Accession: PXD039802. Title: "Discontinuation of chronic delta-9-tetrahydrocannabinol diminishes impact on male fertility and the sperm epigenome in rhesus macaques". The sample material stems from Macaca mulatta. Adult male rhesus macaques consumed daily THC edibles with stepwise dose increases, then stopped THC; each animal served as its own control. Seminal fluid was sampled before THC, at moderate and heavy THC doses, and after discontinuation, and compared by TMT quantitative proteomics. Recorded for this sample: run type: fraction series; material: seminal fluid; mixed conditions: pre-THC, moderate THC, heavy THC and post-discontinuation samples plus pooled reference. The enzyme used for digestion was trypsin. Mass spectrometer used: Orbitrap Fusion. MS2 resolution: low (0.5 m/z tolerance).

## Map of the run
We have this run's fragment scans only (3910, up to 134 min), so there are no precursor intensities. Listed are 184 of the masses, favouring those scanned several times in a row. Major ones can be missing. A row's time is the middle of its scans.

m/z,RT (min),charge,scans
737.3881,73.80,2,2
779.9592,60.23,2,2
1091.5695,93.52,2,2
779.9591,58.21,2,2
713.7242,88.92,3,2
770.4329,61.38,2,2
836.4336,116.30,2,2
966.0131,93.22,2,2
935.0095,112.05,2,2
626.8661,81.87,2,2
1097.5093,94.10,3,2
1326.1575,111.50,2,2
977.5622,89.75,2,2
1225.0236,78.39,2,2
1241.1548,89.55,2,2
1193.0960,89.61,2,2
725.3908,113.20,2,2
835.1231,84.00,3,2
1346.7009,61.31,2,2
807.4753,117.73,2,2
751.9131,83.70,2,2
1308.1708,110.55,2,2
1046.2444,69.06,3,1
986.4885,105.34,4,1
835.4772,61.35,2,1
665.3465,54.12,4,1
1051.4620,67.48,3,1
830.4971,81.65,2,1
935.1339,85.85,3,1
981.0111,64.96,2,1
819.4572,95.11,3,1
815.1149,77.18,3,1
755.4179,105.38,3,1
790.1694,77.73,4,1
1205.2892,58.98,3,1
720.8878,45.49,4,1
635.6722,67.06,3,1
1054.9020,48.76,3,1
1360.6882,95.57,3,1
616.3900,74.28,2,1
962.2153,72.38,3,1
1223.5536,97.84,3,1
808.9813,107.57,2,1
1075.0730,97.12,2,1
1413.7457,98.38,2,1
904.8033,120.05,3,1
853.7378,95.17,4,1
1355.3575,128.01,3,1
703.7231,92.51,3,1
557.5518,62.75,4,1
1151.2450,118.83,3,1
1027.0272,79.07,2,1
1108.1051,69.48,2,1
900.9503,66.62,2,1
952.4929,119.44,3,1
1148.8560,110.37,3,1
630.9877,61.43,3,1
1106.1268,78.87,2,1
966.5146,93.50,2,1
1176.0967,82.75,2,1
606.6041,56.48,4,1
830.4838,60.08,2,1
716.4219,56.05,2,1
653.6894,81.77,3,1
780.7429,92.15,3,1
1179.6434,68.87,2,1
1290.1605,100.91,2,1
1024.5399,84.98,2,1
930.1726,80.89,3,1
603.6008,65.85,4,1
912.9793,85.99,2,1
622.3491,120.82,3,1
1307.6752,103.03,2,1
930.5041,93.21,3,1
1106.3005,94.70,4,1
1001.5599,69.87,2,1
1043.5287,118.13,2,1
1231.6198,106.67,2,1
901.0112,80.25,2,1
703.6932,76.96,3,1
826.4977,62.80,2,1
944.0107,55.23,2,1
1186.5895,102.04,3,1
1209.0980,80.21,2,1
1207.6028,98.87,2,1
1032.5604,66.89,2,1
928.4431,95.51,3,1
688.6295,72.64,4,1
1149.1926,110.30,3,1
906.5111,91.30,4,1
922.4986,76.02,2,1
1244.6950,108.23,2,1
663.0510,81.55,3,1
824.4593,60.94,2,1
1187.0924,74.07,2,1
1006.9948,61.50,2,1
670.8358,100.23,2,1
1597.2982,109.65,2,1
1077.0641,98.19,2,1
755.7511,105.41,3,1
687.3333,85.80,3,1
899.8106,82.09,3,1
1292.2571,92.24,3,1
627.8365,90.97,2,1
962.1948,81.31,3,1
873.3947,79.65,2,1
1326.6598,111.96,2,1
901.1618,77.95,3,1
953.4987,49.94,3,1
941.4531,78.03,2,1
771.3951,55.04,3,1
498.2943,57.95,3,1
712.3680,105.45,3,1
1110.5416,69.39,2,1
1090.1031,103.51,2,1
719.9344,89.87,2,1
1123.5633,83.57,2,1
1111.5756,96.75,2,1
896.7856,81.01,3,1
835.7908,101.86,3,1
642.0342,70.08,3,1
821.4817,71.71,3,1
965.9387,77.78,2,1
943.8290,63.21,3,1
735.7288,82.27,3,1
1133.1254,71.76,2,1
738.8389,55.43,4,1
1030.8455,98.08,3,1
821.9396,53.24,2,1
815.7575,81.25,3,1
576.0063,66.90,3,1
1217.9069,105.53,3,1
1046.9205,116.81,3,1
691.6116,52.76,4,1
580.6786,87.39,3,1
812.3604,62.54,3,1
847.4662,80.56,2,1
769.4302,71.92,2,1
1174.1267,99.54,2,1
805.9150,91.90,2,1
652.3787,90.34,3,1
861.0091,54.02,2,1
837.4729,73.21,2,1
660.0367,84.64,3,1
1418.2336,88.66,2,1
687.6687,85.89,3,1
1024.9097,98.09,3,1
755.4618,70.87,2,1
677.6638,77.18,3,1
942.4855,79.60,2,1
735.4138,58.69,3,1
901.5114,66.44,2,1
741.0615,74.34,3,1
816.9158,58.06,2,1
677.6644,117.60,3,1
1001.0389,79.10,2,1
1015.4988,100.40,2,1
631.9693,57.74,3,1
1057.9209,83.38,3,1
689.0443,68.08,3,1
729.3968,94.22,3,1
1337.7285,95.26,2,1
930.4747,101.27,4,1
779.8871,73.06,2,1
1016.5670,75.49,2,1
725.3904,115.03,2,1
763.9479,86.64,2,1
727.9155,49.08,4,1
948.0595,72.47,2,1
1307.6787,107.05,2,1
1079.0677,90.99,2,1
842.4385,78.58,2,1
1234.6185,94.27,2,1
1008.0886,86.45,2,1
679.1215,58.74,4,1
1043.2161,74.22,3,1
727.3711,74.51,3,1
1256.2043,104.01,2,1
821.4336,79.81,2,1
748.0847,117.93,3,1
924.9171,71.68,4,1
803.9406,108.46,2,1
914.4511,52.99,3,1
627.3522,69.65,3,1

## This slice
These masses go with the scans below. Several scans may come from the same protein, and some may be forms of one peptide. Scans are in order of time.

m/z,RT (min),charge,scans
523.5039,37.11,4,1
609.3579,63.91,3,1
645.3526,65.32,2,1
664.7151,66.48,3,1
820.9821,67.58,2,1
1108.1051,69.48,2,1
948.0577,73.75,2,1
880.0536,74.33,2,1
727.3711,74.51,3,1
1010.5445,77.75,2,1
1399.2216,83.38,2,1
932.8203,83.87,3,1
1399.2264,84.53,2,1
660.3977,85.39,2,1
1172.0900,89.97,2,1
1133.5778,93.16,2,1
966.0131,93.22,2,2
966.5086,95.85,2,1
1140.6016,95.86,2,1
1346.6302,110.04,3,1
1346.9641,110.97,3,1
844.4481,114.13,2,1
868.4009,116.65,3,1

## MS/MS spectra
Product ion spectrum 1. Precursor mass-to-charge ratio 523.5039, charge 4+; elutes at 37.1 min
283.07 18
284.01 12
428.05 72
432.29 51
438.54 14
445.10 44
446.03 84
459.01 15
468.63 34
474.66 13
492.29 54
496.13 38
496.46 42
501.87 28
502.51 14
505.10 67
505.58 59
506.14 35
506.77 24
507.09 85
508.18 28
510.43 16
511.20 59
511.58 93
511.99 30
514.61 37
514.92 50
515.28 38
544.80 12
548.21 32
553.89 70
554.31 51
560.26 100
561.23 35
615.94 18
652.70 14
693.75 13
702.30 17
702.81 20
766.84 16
Ions assigned:
560.26: y5
511.58: b9³⁺
432.29: y4
561.23: y5 13C
702.81: b8²⁺
766.84: b9²⁺
Sequences that fit:
1. [+304.2071]-TRPHWC[+57.0215]C[+57.0215]TQQGEAR - 0.80
2. something else - 0.20

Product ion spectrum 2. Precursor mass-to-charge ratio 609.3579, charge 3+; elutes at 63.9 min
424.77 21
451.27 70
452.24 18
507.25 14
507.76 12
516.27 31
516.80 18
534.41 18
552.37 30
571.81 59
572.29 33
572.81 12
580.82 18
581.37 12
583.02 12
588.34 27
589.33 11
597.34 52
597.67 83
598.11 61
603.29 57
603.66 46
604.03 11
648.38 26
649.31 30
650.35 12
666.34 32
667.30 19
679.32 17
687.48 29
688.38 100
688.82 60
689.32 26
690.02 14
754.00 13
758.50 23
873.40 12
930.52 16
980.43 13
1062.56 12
Ions assigned:
688.38: b11²⁺
451.27: y1
571.81: b9-H2O²⁺
603.29: precursor-H2O³⁺
666.34: y3
516.27: b8²⁺
552.37: y2
687.48: b4
588.34: b3
648.38: y3-H2O
758.50: b5
580.82: b9²⁺
452.24: y1 13C
679.32: b11-H2O²⁺
930.52: b7
507.25: b8-H2O²⁺
589.33: b3 13C
Sequences that fit:
1. [+304.2071]-VALVAGDTENTK[+304.2071] - 0.99

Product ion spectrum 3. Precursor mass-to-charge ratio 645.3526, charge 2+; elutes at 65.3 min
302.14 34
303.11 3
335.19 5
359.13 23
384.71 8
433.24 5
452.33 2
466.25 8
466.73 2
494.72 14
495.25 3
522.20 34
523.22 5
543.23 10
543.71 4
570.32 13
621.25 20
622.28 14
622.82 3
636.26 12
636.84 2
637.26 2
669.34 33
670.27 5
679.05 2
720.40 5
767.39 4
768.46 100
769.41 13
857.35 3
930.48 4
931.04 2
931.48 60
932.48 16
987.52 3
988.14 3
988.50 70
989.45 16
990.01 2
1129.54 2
Ions assigned:
768.46: b4
988.50: b6
931.48: b5
522.20: y4
302.14: y2
669.34: b3
359.13: y3
621.25: y5
932.48: b5 13C
989.45: b6 13C
494.72: b6²⁺
570.32: b2
769.41: b4 13C
636.26: precursor-H2O²⁺
543.23: b7²⁺
466.25: b5²⁺
384.71: b4²⁺
433.24: b1
523.22: y4 13C
720.40: y6
670.27: b3 13C
857.35: y7
Sequences that fit:
1. [+304.2071]-QHVVYGPW - 0.99

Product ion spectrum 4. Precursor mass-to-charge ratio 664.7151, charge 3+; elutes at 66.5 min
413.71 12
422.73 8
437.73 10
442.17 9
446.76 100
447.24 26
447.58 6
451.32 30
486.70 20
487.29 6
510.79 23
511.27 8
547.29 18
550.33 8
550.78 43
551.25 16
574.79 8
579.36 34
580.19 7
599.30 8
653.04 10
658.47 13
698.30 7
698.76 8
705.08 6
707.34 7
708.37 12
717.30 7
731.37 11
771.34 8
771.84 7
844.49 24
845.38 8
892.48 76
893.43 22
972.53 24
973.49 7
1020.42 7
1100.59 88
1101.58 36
Ions assigned:
446.76: y5²⁺
1100.59: b7
892.48: y5
550.78: b7²⁺
1101.58: b7 13C
579.36: y2
451.32: y1
972.53: b6
844.49: b5
510.79: y6²⁺
893.43: y5 13C
486.70: b6²⁺
547.29: b2
708.37: y3
731.37: b4
845.38: b5 13C
771.34: b11²⁺
574.79: y7²⁺
599.30: b8²⁺
422.73: b5²⁺
707.34: b10²⁺
698.30: b10-H2O²⁺
1020.42: y6
580.19: y2 13C
973.49: b6 13C
Sequences that fit:
1. [+304.2071]-ELPSLQQPSEQK[+304.2071] - 0.99

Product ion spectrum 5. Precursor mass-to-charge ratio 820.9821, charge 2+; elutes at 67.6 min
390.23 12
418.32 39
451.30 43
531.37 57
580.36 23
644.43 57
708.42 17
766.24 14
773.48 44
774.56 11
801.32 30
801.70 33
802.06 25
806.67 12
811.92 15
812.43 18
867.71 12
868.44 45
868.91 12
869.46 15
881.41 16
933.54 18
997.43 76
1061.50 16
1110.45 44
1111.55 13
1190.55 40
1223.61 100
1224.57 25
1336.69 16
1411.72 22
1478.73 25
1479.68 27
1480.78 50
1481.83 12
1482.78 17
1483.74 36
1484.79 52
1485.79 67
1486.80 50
Ions assigned:
1223.61: y7
997.43: y5
531.37: b2
644.43: b3
868.44: y4
1110.45: y6
773.48: b4
451.30: y1
1190.55: b7
418.32: b1
1224.57: y7 13C
580.36: y2
933.54: b5
708.42: y3
1061.50: b6
811.92: precursor-H2O²⁺
1111.55: y6 13C
390.23: a1
774.56: b4 13C
Sequences that fit:
1. [+304.2071]-ILIEC[+57.0215]QEK[+304.2071] - 0.99

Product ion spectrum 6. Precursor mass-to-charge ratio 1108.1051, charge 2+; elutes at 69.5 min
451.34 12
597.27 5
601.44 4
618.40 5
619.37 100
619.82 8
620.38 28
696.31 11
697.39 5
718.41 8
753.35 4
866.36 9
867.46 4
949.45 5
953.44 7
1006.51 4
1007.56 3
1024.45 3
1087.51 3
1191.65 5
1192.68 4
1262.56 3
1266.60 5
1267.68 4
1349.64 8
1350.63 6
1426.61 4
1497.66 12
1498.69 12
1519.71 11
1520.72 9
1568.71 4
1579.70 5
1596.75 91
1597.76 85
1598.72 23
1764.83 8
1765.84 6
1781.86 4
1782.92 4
Ions assigned:
619.37: y3
1596.75: b12
1597.76: b12 13C
1498.69: b11 13C
451.34: y1
1497.66: b11
696.31: b3
1519.71: y12
866.36: b5
1520.72: y12 13C
718.41: y4
1349.64: y10
1764.83: b14
953.44: b6
1765.84: b14 13C
1350.63: y10 13C
949.45: y6
597.27: b2
1191.65: y8
1266.60: b9
1579.70: b12-NH3
697.39: b3 13C
1426.61: b10
867.46: b5 13C
1782.92: y14 13C
1267.68: b9 13C
1006.51: b7-H2O
1568.71: a12
1781.86: y14
1192.68: y8 13C
753.35: b4
601.44: y3-H2O
1262.56: y9
1007.56: b7-H2O 13C
1024.45: b7
Sequences that fit:
1. [+304.2071]-EYVGLSANQC[+57.0215]AVPAK[+304.2071] - 0.99

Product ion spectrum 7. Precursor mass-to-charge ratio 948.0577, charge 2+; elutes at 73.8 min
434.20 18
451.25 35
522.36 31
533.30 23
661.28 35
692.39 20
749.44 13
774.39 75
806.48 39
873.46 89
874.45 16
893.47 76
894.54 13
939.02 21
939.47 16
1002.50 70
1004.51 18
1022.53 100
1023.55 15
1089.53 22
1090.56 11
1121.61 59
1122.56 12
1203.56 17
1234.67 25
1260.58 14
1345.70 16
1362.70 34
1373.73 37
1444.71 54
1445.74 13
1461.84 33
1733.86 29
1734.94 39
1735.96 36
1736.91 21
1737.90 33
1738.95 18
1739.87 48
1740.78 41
Ions assigned:
1022.53: y7
873.46: b5
774.39: b4
1121.61: y8
1444.71: b11
451.25: y1
661.28: b3
1362.70: y10
1461.84: y11
1234.67: y9
533.30: b2
939.02: precursor-H2O²⁺
434.20: b1
1004.51: y7-H2O
874.45: b5 13C
1345.70: b10
1023.55: y7 13C
1445.74: b11 13C
1122.56: y8 13C
Sequences that fit:
1. [+304.2071]-EVQLVQSGAEVK[+304.2071] - 0.99

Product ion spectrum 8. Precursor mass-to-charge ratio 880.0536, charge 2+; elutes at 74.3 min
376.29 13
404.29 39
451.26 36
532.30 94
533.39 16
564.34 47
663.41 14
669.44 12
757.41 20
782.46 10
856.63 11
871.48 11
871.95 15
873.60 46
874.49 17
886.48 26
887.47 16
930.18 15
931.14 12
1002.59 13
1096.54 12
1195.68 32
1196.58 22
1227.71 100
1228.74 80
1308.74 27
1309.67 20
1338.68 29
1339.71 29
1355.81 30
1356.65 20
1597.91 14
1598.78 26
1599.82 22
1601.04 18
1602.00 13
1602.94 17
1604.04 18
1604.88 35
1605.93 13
Ions assigned:
1227.71: y8
532.30: b2
1228.74: y8 13C
564.34: y2
873.60: y5
404.29: b1
451.26: y1
1195.68: b8
1355.81: y9
1339.71: y9-NH3 13C
1338.68: y9-NH3
1308.74: b9
886.48: b5
1196.58: b8 13C
1356.65: y9 13C
1309.67: b9 13C
757.41: b4
874.49: y5 13C
533.39: b2 13C
887.47: b5 13C
871.95: precursor-NH3²⁺
663.41: y3
376.29: a1
1002.59: y6
669.44: y9-H2O²⁺
1096.54: b7
856.63: y5-NH3
Sequences that fit:
1. [+304.2071]-VQPQEPLVLK[+304.2071] - 0.99

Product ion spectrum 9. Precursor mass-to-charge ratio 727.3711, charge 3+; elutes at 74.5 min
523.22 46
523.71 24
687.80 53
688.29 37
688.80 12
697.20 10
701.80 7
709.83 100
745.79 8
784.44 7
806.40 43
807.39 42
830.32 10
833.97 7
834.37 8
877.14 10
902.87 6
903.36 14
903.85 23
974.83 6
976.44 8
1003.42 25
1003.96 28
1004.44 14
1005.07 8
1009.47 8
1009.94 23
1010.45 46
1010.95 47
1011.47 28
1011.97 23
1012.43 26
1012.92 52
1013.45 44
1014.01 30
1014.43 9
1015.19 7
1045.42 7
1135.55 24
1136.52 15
Ions assigned:
687.80: y8²⁺
523.22: y5²⁺
806.40: b4
1003.96: b11²⁺
1135.55: b7
1136.52: b7 13C
903.36: y11²⁺
745.79: y9²⁺
1045.42: y5
784.44: b8²⁺
Sequences that fit:
1. [+304.2071]-AWEDTLDK[+304.2071]YC[+57.0215]DR - 0.99

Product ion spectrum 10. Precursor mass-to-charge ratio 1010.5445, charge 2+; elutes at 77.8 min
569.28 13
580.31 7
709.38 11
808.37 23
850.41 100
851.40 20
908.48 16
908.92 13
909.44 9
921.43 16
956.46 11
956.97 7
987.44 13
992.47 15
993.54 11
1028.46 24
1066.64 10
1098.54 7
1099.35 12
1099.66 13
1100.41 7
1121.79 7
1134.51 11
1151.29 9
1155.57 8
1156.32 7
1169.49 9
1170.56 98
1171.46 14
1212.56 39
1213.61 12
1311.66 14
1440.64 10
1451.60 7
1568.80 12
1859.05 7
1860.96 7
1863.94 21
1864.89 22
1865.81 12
Ions assigned:
850.41: y8
1170.56: b8
1212.56: y12
1028.46: b6
808.37: b4
851.40: y8 13C
921.43: y9
992.47: y10
1171.46: b8 13C
1311.66: y13
569.28: y5
1099.66: b7
1568.80: y15
1213.61: y12 13C
709.38: b3
993.54: y10 13C
1440.64: y14
1155.57: y11
580.31: b2
1451.60: b11
Sequences that fit:
1. [+304.2071]-FQEVGYAAPPSPPLSR - 0.99

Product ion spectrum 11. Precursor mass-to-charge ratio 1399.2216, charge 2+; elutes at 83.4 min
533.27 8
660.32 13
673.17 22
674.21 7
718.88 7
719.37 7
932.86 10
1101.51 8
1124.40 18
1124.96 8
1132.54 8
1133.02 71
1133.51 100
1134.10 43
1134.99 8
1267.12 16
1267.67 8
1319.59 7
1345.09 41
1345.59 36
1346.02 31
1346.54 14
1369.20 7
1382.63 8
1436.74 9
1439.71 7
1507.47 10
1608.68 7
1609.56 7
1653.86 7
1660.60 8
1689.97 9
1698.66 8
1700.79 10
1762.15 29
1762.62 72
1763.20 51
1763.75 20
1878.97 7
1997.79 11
Ions assigned:
1133.51: y20²⁺
660.32: y5
533.27: b2
719.37: b4-H2O
1878.97: b15-NH3
1653.86: y14
Sequences that fit:
1. [+304.2071]-LDGFPPGRPSPENLNQ[+0.9840]IC[+57.0215]LPDR - 0.30
2. [+304.2071]-LDGFPPGRPSPENLN[+0.9840]QIC[+57.0215]LPDR - 0.10
3. [+304.2071]-LDGFPPGRPSPEN[+0.9840]LNQIC[+57.0215]LPDR - 0.10
4. something else - 0.50
These differ only in where the modification sits.

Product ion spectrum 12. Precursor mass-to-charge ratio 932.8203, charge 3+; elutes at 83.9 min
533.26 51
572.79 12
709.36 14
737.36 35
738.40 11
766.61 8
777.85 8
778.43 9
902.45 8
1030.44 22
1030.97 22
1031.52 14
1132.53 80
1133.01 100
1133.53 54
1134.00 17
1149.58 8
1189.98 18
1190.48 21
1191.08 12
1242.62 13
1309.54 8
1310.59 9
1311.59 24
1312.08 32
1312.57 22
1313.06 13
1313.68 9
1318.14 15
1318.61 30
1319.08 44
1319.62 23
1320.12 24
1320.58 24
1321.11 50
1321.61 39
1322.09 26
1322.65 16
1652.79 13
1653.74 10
Ions assigned:
1133.01: y20²⁺
533.26: b2
737.36: b4
1312.08: b21²⁺
1030.97: y18²⁺
1190.48: y21²⁺
709.36: a4
1652.79: y14
1242.62: y10
572.79: b8²⁺
738.40: b4 13C
1653.74: y14 13C
1310.59: b10-H2O
1149.58: b18²⁺
777.85: b12²⁺
Sequences that fit:
1. [+304.2071]-LDGFPPGRPSPENLNQIC[+57.0215]LPDR - 0.90

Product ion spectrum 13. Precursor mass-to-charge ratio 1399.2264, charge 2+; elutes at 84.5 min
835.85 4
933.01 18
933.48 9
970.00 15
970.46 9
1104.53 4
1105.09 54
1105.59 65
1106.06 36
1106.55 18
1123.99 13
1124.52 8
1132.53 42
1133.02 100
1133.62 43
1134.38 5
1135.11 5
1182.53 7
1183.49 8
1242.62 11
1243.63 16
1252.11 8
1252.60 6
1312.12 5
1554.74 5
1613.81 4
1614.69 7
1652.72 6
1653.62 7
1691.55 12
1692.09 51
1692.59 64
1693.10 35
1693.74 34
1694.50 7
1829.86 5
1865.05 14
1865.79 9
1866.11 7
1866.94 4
Ions assigned:
1133.02: y20²⁺
1242.62: y10
933.48: y16²⁺
1865.79: y16
970.46: b7-H2O
1653.62: y14 13C
1652.72: y14
1554.74: b12
Sequences that fit:
1. [+304.2071]-LDGFPPGRPSPENLNQIC[+57.0215]LPDR via the M+1 peak - 0.70
2. something else - 0.30

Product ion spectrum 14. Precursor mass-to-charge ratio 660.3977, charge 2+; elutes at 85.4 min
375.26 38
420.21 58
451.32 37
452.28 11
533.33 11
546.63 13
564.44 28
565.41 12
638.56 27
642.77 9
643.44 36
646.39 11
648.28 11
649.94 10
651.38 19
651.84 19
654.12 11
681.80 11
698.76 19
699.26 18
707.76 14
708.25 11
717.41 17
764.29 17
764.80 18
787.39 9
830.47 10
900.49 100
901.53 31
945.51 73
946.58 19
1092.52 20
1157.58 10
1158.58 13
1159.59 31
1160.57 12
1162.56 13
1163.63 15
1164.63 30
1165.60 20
Ions assigned:
900.49: y8
945.51: b6
420.21: b1
375.26: y3
901.53: y8 13C
651.38: precursor-H2O²⁺
946.58: b6 13C
717.41: b4
533.33: b2
646.39: b3
830.47: b5
787.39: y7
Sequences that fit:
1. [+304.2071]-DILAIDISR - 0.99

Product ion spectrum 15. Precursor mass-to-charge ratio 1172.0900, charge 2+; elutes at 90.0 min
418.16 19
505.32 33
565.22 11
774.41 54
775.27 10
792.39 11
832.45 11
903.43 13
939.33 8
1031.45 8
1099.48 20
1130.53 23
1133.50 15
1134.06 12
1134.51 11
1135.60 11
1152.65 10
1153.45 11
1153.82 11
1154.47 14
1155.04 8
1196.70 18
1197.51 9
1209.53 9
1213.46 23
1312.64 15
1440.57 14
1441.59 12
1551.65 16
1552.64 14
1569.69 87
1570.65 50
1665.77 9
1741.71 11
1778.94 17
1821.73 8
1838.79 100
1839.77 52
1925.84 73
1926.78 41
Ions assigned:
1838.79: y15
1569.69: y12
1925.84: y16
774.41: b5
1839.77: y15 13C
1570.65: y12 13C
1926.78: y16 13C
505.32: b2
1213.46: y9
1130.53: b8
1099.48: y8
418.16: b1
1778.94: b13
1551.65: b11
1312.64: y10
1440.57: y11
903.43: b6
1441.59: y11 13C
1741.71: y14
565.22: y4
792.39: y6
775.27: b5 13C
1665.77: b12
1031.45: b7
939.33: y7
1821.73: y15-NH3
Sequences that fit:
1. [+304.2071]-LSPGDEQVNC[+57.0215]FNINYLR - 0.99

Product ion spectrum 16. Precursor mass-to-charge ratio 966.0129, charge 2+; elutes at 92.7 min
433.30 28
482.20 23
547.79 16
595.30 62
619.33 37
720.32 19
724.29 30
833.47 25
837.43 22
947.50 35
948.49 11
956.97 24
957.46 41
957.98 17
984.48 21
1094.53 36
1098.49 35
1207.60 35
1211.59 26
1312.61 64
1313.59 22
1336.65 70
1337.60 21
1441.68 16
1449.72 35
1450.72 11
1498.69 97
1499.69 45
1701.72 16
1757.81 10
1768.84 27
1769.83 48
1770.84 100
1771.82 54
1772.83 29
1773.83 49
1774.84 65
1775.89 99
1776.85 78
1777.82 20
Ions assigned:
1498.69: y13
1336.65: b9
1312.61: y11
595.30: y5
1499.69: y13 13C
619.33: b3
1094.53: b7
1098.49: y9
1449.72: b10
947.50: b6
1207.60: b8
724.29: y6
433.30: b1
1211.59: y10
833.47: b5
956.97: precursor-H2O²⁺
482.20: y4
1313.59: y11 13C
837.43: y7
984.48: y8
1337.60: b9 13C
720.32: b4
1441.68: y12
1450.72: b10 13C
948.49: b6 13C
Sequences that fit:
1. [+304.2071]-QGETLNFLEIGYSR - 0.99

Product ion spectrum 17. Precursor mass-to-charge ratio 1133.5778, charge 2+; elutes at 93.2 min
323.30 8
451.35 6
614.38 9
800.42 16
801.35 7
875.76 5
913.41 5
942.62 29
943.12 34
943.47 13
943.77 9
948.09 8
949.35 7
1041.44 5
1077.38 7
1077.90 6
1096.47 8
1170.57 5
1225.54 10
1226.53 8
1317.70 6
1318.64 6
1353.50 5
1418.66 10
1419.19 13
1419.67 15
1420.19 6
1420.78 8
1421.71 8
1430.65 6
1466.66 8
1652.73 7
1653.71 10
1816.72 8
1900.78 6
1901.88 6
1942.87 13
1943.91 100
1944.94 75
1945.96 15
Ions assigned: none
Sequences that fit: no reliable match

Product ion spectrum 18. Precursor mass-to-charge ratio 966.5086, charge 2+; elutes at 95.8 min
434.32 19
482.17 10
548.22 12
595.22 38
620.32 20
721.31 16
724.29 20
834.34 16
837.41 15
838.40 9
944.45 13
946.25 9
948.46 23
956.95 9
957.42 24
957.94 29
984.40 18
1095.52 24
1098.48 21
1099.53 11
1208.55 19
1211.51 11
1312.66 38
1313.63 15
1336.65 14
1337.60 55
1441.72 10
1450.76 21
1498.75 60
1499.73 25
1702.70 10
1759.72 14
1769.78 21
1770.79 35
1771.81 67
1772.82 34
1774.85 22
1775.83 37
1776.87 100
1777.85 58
Compared with scan 16, the neutral mass is about 0.99 Da heavier. Recurring here: that scan's y6, y7, y8, y9, y10, y11, y12 and y13.
Ions assigned:
1498.75: y13
1337.60: b9
1312.66: y11
595.22: y5
1499.73: y13 13C
957.42: precursor-H2O²⁺
1095.52: b7
948.46: b6
1450.76: b10
1098.48: y9
724.29: y6
620.32: b3
434.32: b1
1208.55: b8
984.40: y8
721.31: b4
834.34: b5
1313.63: y11 13C
837.41: y7
1099.53: y9 13C
1211.51: y10
1441.72: y12
482.17: y4
838.40: y7 13C
Sequences that fit:
1. [+304.2071]-Q[+0.9840]GETLNFLEIGYSR - 0.99

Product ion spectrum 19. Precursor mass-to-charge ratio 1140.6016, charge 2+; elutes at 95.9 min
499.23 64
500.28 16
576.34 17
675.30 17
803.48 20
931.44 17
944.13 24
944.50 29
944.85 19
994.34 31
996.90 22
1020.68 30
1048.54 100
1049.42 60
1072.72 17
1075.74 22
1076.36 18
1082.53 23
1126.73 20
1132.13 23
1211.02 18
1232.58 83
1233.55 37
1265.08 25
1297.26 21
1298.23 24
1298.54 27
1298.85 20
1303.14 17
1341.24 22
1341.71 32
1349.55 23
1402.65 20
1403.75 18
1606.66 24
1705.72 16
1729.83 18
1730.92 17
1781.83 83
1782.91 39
Ions assigned:
1048.54: y9
1781.83: b13
1232.58: b8
499.23: y4
1049.42: y9 13C
1782.91: b13 13C
1233.55: b8 13C
1349.55: y11
1402.65: b10
803.48: b5 or y13²⁺
1403.75: b10 13C
576.34: b3
675.30: b4 or y11²⁺
931.44: b6
500.28: y4 13C
Sequences that fit:
1. [+304.2071]-GLTVQQWDGLYTDLPNR - 0.90

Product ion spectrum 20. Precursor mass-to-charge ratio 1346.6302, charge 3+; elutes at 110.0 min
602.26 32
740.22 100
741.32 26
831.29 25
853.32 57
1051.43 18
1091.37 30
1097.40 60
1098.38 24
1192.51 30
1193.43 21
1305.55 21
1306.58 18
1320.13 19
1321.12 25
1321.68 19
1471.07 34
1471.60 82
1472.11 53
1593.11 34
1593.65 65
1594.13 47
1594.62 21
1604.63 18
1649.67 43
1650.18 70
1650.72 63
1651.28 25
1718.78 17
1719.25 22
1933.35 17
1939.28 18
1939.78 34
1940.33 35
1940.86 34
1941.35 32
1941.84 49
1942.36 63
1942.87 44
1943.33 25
Ions assigned:
740.22: b3
1471.60: y22²⁺
1650.18: y25²⁺
1593.65: y24²⁺
1097.40: b6
853.32: b4
602.26: y5
1192.51: y10
1091.37: y9
741.32: b3 13C
831.29: y7
1098.38: b6 13C
1719.25: b23²⁺
1305.55: y11
1193.43: y10 13C
1604.63: b21²⁺
1306.58: y11 13C
Sequences that fit:
1. [+304.2071]-C[+57.0215]C[+57.0215]DLPFPEQAC[+57.0215]C[+57.0215]AEEEK[+304.2071]LTFINDLC[+57.0215]GPR - 0.90

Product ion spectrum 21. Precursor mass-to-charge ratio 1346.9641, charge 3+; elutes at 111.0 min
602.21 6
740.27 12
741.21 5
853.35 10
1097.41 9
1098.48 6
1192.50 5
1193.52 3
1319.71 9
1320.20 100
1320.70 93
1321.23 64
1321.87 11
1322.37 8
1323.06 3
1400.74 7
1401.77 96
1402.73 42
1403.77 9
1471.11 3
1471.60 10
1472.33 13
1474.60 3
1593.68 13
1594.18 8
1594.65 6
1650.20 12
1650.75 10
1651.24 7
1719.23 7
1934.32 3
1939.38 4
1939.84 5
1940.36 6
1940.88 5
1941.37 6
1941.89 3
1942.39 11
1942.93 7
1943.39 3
Against scan 20, the neutral mass is about 1.00 Da heavier. Recurring here: scan 20's b4, b6, b23²⁺, y5, y10, y22²⁺, y24²⁺ and y25²⁺.
Ions assigned:
1593.68: y24²⁺
740.27: b3
1650.20: y25²⁺
853.35: b4
1471.60: y22²⁺
1097.41: b6
1719.23: b23²⁺
602.21: y5
741.21: b3 13C
1192.50: y10
1193.52: y10 13C
1474.60: b19²⁺
Sequences that fit:
1. [+304.2071]-C[+57.0215]C[+57.0215]DLPFPEQ[+0.9840]AC[+57.0215]C[+57.0215]AEEEK[+304.2071]LTFINDLC[+57.0215]GPR - 0.50
2. [+304.2071]-C[+57.0215]C[+57.0215]DLPFPEQAC[+57.0215]C[+57.0215]AEEEK[+304.2071]LTFIN[+0.9840]DLC[+57.0215]GPR - 0.25
3. something else - 0.25
These differ only in where the modification sits.

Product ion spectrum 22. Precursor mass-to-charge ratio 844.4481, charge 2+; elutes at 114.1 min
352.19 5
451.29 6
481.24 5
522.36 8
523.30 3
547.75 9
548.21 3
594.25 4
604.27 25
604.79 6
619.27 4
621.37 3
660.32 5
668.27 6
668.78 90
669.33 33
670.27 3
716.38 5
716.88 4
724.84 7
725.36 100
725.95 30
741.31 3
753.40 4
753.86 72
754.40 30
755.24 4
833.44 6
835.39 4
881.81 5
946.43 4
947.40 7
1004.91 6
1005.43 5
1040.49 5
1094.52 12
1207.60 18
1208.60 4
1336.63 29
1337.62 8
Relative to scan 16, the neutral mass is about 243.13 Da lighter. Recurring here: scan 16's b3, b5, b6, b7, b8 and b9. Shifted by that mass: that scan's y5 to 352.19 (y3 here), y6 to 481.24 (y4 here), y7 to 594.25 (y5 here), y8 to 741.31 (y6 here).
Ions assigned:
1336.63: b9
1207.60: b8
1094.52: b7
1337.62: b9 13C
947.40: b6
833.44: b5
352.19: y3
481.24: y4
1208.60: b8 13C
835.39: precursor-H2O²⁺
619.27: b3
594.25: y5
741.31: y6
Sequences that fit:
1. [+304.2071]-QGETLNFLEIGY - 0.90

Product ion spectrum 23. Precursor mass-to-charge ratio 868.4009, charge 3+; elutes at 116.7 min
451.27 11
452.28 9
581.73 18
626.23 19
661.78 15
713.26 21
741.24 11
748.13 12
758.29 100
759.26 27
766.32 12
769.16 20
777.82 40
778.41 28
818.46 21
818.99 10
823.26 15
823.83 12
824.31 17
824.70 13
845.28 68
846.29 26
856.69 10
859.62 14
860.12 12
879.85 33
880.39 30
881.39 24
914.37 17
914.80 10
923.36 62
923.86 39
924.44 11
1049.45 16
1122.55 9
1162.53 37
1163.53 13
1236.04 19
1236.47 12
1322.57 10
Ions assigned:
758.29: y7
845.28: y8
923.36: b12²⁺
1162.53: b7
879.85: b11²⁺
759.26: y7 13C
846.29: y8 13C
1236.04: b18²⁺
914.37: b12-H2O²⁺
1049.45: b6
823.26: b10²⁺
1163.53: b7 13C
766.32: b3
741.24: y7-NH3
1322.57: b8
1122.55: b16²⁺
Sequences that fit:
1. [+304.2071]-FWQDPALC[+57.0215]C[+57.0215]YLSPGDEQVN - 0.99

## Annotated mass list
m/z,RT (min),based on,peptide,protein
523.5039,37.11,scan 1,[+304.2071]-TRPHWC[+57.0215]C[+57.0215]TQQGEAR (uncertain),"ECM1, if the peptide is right"
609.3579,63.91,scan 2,[+304.2071]-VALVAGDTENTK[+304.2071],ECM1
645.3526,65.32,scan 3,[+304.2071]-QHVVYGPW,ECM1
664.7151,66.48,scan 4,[+304.2071]-ELPSLQQPSEQK[+304.2071],ECM1
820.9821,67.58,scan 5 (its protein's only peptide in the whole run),[+304.2071]-ILIEC[+57.0215]QEK[+304.2071],SLC26A2 (rests on one peptide)
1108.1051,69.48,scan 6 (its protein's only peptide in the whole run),[+304.2071]-EYVGLSANQC[+57.0215]AVPAK[+304.2071],TFF3 (rests on one peptide)
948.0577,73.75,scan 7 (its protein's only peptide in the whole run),[+304.2071]-EVQLVQSGAEVK[+304.2071],Ig-like domain-containing protein (A0A5F7ZUR1) (rests on one peptide)
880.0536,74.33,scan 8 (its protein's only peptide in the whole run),[+304.2071]-VQPQEPLVLK[+304.2071],SPINT1 (rests on one peptide)
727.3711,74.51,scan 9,[+304.2071]-AWEDTLDK[+304.2071]YC[+57.0215]DR,ECM1
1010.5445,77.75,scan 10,[+304.2071]-FQEVGYAAPPSPPLSR,ECM1
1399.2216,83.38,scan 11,[+304.2071]-LDGFPPGRPSPENLNQ[+0.9840]IC[+57.0215]LPDR (only a guess),"ECM1, if the peptide is right"
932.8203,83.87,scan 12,[+304.2071]-LDGFPPGRPSPENLNQIC[+57.0215]LPDR,ECM1
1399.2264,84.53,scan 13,[+304.2071]-LDGFPPGRPSPENLNQIC[+57.0215]LPDR via the M+1 peak (uncertain),"ECM1, if the peptide is right"
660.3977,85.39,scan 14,[+304.2071]-DILAIDISR,ECM1
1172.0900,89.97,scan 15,[+304.2071]-LSPGDEQVNC[+57.0215]FNINYLR,ECM1
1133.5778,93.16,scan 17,unlabelled,-
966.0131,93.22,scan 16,[+304.2071]-QGETLNFLEIGYSR,ECM1
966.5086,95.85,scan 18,[+304.2071]-Q[+0.9840]GETLNFLEIGYSR,ECM1
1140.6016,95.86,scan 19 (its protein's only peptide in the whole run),[+304.2071]-GLTVQQWDGLYTDLPNR,Phosphoacetylglucosamine mutase (G7MPT5) (rests on one peptide)
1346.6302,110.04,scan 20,[+304.2071]-C[+57.0215]C[+57.0215]DLPFPEQAC[+57.0215]C[+57.0215]AEEEK[+304.2071]LTFINDLC[+57.0215]GPR,ECM1
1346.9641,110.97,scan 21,[+304.2071]-C[+57.0215]C[+57.0215]DLPFPEQ[+0.9840]AC[+57.0215]C[+57.0215]AEEEK[+304.2071]LTFINDLC[+57.0215]GPR (uncertain),"ECM1, if the peptide is right"
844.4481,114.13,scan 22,[+304.2071]-QGETLNFLEIGY,ECM1
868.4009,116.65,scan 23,[+304.2071]-FWQDPALC[+57.0215]C[+57.0215]YLSPGDEQVN,ECM1

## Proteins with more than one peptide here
- Scans 2, 3, 4, 9, 10, 12, 14, 15, 16, 18, 20, 22 and 23: 12 peptides of Extracellular matrix protein 1 (ECM1, A0A5K1UPK1). These scans cover residues 38-53, 143-154, 191-220, 233-246, 388-399, 435-443, 476-503, 506-532 and 534-545 of its 567 residues. Scans 1, 11, 13 and 21 may belong here too.